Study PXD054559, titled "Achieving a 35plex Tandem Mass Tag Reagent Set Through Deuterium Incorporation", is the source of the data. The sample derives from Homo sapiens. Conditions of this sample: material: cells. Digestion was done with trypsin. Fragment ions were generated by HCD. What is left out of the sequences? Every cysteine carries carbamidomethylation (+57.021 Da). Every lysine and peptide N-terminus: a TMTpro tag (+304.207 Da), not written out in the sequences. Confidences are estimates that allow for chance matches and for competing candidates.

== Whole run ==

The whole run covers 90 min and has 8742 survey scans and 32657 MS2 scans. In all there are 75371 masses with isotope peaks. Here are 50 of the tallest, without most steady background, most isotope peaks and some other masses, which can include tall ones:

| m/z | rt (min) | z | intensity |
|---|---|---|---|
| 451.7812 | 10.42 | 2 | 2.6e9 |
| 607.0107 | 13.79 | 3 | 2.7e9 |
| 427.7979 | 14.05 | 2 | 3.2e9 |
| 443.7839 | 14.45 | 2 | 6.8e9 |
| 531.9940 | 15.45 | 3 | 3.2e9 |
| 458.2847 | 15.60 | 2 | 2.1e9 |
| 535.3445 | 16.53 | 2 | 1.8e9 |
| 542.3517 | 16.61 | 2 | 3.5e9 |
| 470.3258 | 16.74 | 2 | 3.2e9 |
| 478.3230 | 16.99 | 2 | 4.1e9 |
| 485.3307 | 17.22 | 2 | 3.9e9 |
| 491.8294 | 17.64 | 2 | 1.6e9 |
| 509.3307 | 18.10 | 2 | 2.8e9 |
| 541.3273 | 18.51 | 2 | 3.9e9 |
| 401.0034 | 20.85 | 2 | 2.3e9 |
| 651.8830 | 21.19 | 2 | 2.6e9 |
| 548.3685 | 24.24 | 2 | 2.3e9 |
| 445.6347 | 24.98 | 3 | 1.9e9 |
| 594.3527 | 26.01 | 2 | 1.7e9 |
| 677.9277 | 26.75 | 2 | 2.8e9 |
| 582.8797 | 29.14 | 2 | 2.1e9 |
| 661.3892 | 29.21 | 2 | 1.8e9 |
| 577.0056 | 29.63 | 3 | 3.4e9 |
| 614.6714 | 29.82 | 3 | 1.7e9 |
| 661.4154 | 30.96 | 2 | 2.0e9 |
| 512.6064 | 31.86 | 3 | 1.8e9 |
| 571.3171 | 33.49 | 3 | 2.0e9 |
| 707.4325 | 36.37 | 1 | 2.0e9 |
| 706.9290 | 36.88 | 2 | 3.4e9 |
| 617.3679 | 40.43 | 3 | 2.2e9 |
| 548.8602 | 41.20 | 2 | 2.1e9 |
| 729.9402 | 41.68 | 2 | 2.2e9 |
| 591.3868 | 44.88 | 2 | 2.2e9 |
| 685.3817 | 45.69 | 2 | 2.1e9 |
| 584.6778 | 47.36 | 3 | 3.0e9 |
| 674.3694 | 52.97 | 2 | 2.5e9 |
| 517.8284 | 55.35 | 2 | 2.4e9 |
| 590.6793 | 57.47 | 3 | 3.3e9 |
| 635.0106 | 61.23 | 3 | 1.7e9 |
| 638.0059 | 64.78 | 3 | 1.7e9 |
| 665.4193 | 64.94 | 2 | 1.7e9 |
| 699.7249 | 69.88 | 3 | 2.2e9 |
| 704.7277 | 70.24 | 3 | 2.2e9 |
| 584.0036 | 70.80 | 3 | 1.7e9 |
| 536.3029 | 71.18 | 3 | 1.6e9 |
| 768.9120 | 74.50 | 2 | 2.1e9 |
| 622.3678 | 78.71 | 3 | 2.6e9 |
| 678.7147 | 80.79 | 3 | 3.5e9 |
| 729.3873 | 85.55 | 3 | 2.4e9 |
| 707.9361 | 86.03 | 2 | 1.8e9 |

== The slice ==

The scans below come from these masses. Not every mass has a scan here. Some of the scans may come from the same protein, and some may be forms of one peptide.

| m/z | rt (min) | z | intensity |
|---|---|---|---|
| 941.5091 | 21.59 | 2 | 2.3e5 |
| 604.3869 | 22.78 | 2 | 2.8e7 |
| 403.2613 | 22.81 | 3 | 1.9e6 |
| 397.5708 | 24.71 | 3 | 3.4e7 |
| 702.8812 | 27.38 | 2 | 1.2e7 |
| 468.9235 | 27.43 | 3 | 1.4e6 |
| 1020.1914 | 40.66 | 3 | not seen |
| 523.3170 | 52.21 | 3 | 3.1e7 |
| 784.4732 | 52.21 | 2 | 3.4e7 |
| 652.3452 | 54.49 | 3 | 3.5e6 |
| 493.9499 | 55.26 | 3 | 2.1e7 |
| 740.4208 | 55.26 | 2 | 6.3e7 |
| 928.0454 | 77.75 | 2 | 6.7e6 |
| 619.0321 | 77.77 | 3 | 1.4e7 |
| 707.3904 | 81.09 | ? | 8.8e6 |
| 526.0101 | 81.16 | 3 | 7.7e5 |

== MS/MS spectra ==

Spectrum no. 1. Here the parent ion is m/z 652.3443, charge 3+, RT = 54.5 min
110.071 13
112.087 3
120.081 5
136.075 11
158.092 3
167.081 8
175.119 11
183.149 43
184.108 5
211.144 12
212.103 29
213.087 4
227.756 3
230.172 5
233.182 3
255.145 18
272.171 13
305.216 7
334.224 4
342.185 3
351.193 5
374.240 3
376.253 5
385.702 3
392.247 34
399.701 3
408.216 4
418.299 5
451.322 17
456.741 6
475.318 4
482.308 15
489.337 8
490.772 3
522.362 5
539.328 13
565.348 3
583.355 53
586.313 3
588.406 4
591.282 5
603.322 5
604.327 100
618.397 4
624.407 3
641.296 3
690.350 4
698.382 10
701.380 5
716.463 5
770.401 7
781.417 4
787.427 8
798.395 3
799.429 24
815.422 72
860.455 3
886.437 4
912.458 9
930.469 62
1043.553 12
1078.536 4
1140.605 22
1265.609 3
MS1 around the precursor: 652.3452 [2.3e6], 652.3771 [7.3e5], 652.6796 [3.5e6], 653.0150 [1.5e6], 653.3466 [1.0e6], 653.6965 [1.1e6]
Best hit: SPDPNPIMTDTPIPR, probability 0.99
Interpreted peaks: 604.327 (b3), 815.422 (b5), 930.469 (y8), 583.355 (y5), 183.149 (int. PI-CO), 392.247 (b1), 212.103 (int. PN), 799.429 (y7), 1140.605 (y10), 255.145 (y2-NH3), 482.308 (y4), 272.171 (y2), 211.144 (int. PI), 1043.553 (y9), 175.119 (y1), 698.382 (y6), 787.427 (a5), 305.216 (cleaved tag), 701.380 (b4), 184.108 (int. PN-CO), 213.087 (int. PD), 781.417 (y7-H2O), 798.395 (b5-NH3), 565.348 (y5-H2O), 586.313 (b3-H2O), 112.087 (imm(R-NH3)), 158.092 (y1-NH3), 342.185 (int. PIM)
Probably mixed in: LGLQYSQGLVSGSNAR, 3+, precursor 652.03. Ions: 475.318 (b2), 588.406 (b3), 591.282 (y6), 690.350 (y7), 716.463 (b4), 860.455 (y9)

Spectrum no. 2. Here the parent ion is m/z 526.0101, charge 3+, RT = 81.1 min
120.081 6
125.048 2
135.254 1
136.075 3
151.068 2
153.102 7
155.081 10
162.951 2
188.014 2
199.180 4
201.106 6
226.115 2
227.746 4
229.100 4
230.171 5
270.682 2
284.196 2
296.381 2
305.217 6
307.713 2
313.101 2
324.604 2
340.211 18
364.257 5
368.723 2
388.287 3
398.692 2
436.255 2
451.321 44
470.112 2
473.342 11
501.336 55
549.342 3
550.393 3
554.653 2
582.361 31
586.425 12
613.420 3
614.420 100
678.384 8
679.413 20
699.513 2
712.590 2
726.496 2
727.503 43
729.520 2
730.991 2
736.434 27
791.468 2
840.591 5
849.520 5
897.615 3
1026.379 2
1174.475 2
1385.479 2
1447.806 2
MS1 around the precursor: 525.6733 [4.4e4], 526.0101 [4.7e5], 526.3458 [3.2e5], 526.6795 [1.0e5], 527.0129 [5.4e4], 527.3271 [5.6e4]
Best hit: PVIILGPMK, probability 0.99
Interpreted peaks: 614.420 (b3), 501.336 (b2), 451.321 (y1), 727.503 (b4), 582.361 (y2), 736.434 (y4), 679.413 (y3), 340.211 (y3²⁺), 586.425 (a3), 473.342 (a2), 155.081 (int. GP), 201.106 (int. PM-CO), 305.217 (cleaved tag), 840.591 (b5), 849.520 (y5), 229.100 (int. PM), 897.615 (b6), 699.513 (a4), 284.196 (int. ILG), 368.723 (y4²⁺)

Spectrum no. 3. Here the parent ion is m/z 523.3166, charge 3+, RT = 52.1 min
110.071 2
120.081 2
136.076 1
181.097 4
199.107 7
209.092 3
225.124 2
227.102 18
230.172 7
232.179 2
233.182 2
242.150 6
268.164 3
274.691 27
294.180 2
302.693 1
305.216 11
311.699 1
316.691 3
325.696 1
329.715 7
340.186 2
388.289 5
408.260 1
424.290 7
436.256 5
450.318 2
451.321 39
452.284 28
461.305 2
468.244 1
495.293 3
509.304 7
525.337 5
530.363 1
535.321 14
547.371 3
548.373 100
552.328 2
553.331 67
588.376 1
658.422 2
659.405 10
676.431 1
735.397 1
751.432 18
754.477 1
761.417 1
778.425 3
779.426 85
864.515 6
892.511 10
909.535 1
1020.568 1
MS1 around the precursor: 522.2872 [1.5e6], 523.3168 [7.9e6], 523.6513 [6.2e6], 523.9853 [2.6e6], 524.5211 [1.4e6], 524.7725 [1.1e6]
Best hit: FTPELQPK, probability 0.99
Interpreted peaks: 548.373 (y2), 779.426 (b4), 553.331 (b2), 451.321 (y1), 452.284 (b1), 274.691 (y2²⁺), 751.432 (a4), 227.102 (int. PE), 535.321 (b2-H2O), 305.216 (cleaved tag), 659.405 (y3-NH3), 892.511 (b5), 199.107 (int. TP), 424.290 (a1), 864.515 (a5), 242.150 (int. LQ), 525.337 (a2), 181.097 (int. TP-H2O), 209.092 (int. PE-H2O), 658.422 (y3-H2O), 340.186 (int. PEL), 120.081 (imm(F)), 1020.568 (b6), 761.417 (b4-H2O), 468.244 (int. PELQ), 530.363 (y2-H2O), 676.431 (y3)

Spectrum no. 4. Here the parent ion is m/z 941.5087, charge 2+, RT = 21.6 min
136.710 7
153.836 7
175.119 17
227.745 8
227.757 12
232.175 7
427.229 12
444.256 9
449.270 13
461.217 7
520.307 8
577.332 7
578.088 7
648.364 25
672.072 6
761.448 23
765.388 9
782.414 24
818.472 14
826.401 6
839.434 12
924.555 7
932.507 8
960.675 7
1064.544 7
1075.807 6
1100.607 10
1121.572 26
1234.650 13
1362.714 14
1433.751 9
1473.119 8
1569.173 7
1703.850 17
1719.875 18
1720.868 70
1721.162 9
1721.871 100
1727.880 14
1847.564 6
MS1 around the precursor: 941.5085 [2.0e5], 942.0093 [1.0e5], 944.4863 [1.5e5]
Best hit: GSAGALGPQGPP[+15.9949]GAP[+15.9949]GVR, probability 0.70
Interpreted peaks: 1121.572 (y12), 648.364 (b5), 782.414 (y8), 761.448 (b6), 175.119 (y1), 818.472 (b7), 1362.714 (y15), 449.270 (b2), 1234.650 (y13), 427.229 (y4-NH3), 839.434 (y9), 1100.607 (b10), 1433.751 (y16), 765.388 (y8-NH3), 444.256 (y4), 932.507 (precursor-H2O²⁺), 520.307 (b3), 577.332 (b4), 1064.544 (y11)

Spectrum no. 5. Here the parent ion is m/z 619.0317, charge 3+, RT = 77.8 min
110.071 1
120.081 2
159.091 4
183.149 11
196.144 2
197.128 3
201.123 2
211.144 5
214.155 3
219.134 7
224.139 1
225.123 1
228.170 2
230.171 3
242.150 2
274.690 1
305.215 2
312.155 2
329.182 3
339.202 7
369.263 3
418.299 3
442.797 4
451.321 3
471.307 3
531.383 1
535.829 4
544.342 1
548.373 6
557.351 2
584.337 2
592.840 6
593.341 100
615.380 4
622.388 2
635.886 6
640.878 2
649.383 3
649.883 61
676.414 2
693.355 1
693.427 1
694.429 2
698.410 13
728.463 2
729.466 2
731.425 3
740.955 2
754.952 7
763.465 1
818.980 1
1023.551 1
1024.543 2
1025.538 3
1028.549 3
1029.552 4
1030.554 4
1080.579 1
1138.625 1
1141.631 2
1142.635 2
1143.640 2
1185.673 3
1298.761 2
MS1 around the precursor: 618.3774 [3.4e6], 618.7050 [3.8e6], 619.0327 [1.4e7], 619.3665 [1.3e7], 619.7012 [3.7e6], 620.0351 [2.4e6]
Best hit: KFGEDLPIQLS, probability 0.99
Interpreted peaks: 593.341 (b5²⁺), 649.883 (b6²⁺), 698.410 (b7²⁺), 183.149 (int. LP-CO), 754.952 (b8²⁺), 219.134 (y2), 339.202 (int. PIQ), 211.144 (int. LP), 535.829 (b4²⁺), 442.797 (b2²⁺), 369.263 (b1²⁺), 1185.673 (b5), 329.182 (y3-H2O), 471.307 (b3²⁺), 214.155 (int. IQ-CO), 120.081 (imm(F)), 305.215 (cleaved tag), 242.150 (int. IQ), 201.123 (y2-H2O), 584.337 (b5-H2O²⁺), 1298.761 (b6), 640.878 (b6-H2O²⁺), 818.980 (b9²⁺)

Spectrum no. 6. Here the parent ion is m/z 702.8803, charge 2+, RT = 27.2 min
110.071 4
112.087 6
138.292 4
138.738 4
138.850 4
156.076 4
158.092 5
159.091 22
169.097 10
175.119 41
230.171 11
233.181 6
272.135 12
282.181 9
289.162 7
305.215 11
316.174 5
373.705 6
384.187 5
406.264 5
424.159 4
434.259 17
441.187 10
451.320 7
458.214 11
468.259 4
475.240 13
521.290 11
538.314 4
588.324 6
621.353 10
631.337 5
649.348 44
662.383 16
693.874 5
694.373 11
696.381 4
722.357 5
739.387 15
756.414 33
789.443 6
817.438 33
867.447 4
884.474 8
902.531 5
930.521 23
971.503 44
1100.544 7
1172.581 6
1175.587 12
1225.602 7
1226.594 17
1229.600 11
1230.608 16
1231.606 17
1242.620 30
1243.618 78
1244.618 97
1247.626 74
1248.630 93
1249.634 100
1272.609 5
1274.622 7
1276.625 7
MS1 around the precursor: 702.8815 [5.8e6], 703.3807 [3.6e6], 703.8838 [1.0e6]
Best hit: ESQPAIWNR, probability 0.99
Interpreted peaks: 971.503 (y8), 649.348 (b3), 175.119 (y1), 817.438 (b5), 756.414 (y6), 930.521 (b6), 159.091 (imm(W)), 434.259 (b1), 739.387 (y6-NH3), 475.240 (y3), 272.135 (y2-NH3), 521.290 (b2), 694.373 (precursor-NH3²⁺), 458.214 (y3-NH3), 305.215 (cleaved tag), 621.353 (a3), 282.181 (int. PAI), 884.474 (y7), 289.162 (y2), 789.443 (a5), 112.087 (imm(R-NH3)), 588.324 (y4), 406.264 (a1), 158.092 (y1-NH3), 902.531 (a6), 693.874 (precursor-H2O²⁺), 384.187 (int. SQPA), 631.337 (b3-H2O), 468.259 (int. PAIW), 867.447 (y7-NH3)

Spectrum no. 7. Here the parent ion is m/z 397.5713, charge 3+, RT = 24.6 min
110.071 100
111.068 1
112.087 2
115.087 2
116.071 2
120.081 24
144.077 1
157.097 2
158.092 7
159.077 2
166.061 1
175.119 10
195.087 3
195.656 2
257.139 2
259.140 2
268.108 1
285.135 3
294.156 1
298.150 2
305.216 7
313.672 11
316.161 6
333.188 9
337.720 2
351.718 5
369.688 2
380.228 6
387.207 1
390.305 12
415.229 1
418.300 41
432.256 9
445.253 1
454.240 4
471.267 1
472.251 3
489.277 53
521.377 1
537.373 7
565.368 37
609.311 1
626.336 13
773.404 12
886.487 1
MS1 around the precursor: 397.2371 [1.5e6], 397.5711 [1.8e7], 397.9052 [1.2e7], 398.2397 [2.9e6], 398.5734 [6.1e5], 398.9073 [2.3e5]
Best hit: IFHGVGTR, probability 0.99
Interpreted peaks: 110.071 (imm(H)), 489.277 (y5), 418.300 (b1), 565.368 (b2), 120.081 (imm(F)), 626.336 (y6), 390.305 (a1), 773.404 (y7), 313.672 (y6²⁺), 175.119 (y1), 432.256 (y4), 333.188 (y3), 305.216 (cleaved tag), 158.092 (y1-NH3), 537.373 (a2), 316.161 (y3-NH3), 380.228 (b4²⁺), 351.718 (b3²⁺), 195.087 (int. HG), 472.251 (y5-NH3), 285.135 (int. FH), 259.140 (y2-NH3), 112.087 (imm(R-NH3)), 257.139 (int. FH-CO), 159.077 (int. GT), 157.097 (int. GV), 387.207 (y7²⁺), 609.311 (y6-NH3), 415.229 (y4-NH3), 471.267 (y5-H2O), 294.156 (int. HGV)

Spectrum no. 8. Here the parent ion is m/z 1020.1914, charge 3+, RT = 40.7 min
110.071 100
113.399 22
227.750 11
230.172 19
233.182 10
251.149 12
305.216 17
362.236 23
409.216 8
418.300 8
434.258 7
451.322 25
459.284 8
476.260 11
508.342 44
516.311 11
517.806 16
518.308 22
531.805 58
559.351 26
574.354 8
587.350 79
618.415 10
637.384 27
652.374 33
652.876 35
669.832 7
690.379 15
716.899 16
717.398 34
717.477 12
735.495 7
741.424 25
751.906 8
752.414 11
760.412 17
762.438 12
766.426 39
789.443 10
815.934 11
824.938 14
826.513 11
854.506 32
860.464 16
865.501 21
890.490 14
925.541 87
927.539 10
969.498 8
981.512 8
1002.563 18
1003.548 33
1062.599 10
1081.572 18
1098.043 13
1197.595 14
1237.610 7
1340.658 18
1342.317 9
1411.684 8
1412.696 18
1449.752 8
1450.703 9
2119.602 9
Best hit: GPGAPGLAHLQESQAGSDTDVEEGK, probability 0.99
Interpreted peaks: 110.071 (imm(H)), 925.541 (b8), 587.350 (b4), 531.805 (b9²⁺), 508.342 (y2), 766.426 (y4), 652.876 (b11²⁺ 13C), 652.374 (b11²⁺), 854.506 (b7), 637.384 (y3), 559.351 (a4), 741.424 (b6), 451.322 (y1), 362.236 (b1), 865.501 (y5), 1340.658 (y10), 1081.572 (y7), 305.216 (cleaved tag), 760.412 (b13²⁺), 716.899 (b12²⁺), 251.149 (int. HL), 826.513 (a7), 516.311 (b3), 815.934 (b14-NH3²⁺), 752.414 (b13-NH3²⁺ 13C), 476.260 (int. PGLAH), 1062.599 (b9), 459.284 (b2), 751.906 (b13-NH3²⁺), 1411.684 (y11)

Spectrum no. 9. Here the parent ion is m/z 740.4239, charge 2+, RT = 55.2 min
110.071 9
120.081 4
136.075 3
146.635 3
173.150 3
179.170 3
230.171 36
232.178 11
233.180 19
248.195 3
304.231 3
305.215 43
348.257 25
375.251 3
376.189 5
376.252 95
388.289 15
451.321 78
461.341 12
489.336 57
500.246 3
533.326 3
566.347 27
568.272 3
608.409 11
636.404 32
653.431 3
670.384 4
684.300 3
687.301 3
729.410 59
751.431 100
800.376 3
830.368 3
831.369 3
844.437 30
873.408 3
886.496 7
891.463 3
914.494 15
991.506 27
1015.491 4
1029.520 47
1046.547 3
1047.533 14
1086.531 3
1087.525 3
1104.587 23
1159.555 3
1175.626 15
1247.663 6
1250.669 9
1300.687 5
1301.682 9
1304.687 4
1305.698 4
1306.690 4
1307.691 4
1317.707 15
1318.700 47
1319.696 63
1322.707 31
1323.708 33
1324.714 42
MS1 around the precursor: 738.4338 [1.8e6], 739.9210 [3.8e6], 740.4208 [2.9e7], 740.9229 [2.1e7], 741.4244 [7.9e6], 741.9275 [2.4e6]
Best hit: ALFDYDK, probability 0.99
Interpreted peaks: 751.431 (b4), 376.252 (b1), 451.321 (y1), 729.410 (y3), 489.336 (b2), 1029.520 (b6), 305.215 (cleaved tag), 636.404 (b3), 844.437 (y4), 566.347 (y2), 991.506 (y5), 348.257 (a1), 1104.587 (y6), 914.494 (b5), 461.341 (a2), 608.409 (a3), 886.496 (a5), 376.189 (int. LFD), 120.081 (imm(F)), 136.075 (imm(Y))

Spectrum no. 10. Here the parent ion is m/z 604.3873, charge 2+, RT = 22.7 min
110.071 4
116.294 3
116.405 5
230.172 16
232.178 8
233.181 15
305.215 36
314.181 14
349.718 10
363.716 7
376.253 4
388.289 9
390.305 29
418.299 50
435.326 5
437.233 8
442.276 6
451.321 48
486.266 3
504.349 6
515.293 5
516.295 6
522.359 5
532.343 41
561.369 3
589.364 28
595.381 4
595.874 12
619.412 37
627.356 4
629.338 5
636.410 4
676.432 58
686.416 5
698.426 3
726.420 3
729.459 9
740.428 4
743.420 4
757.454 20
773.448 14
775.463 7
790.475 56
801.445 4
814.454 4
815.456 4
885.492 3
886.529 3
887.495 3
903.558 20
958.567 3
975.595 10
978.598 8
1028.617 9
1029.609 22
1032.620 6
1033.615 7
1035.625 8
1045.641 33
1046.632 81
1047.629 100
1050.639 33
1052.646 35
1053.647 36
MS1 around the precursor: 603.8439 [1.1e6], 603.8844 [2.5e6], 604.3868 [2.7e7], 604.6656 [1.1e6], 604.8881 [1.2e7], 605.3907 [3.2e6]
Best hit: AVGGPAK, probability 0.90
Interpreted peaks: 676.432 (y4), 451.321 (y1), 532.343 (b3), 619.412 (y3), 305.215 (cleaved tag), 589.364 (b4), 757.454 (b6), 595.874 (precursor-NH3²⁺), 729.459 (a6), 504.349 (a3), 522.359 (y2), 686.416 (b5), 376.253 (b1), 595.381 (precursor-H2O²⁺), 561.369 (a4)

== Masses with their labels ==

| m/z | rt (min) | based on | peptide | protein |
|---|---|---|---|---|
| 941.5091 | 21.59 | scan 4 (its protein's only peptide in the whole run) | GSAGALGPQGPP[+15.9949]GAP[+15.9949]GVR (uncertain) | COL9A3, if the peptide is right (rests on one peptide) |
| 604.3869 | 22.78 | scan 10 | AVGGPAK | MDC1 |
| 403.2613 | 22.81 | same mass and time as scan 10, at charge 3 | AVGGPAK | MDC1 |
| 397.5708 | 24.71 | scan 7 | IFHGVGTR | MDC1 |
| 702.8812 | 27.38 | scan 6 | ESQPAIWNR | MDC1 |
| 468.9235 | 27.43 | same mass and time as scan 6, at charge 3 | ESQPAIWNR | MDC1 |
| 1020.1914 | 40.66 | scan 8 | GPGAPGLAHLQESQAGSDTDVEEGK | MDC1 |
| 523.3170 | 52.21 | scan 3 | FTPELQPK | MDC1 |
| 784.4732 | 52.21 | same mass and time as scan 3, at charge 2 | FTPELQPK | MDC1 |
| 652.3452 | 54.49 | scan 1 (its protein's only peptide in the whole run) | SPDPNPIMTDTPIPR | NEO1 (rests on one peptide) |
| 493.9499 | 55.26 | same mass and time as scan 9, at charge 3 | ALFDYDK | DLG1 (or a close relative) |
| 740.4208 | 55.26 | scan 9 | ALFDYDK | DLG1 (or a close relative) |
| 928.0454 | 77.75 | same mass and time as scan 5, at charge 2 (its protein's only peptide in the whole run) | KFGEDLPIQLS | EXD2 (rests on one peptide) |
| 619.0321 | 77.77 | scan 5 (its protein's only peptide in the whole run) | KFGEDLPIQLS | EXD2 (rests on one peptide) |
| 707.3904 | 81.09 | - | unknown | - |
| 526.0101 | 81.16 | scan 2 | PVIILGPMK | DLG1 (or a close relative) |

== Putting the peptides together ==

- Scans 2 and 9: 2 peptides of Disks large homolog 1 (DLG1, Q12959). These scans cover residues 588-594 and 716-724 of its 904 residues. Each could also come from a close relative.
- Scans 3, 6, 7, 8 and 10: 5 peptides of Mediator of DNA damage checkpoint protein 1 (MDC1, Q14676). These scans cover residues 352-384, 421-429, 555-561 and 1799-1806 of its 2089 residues.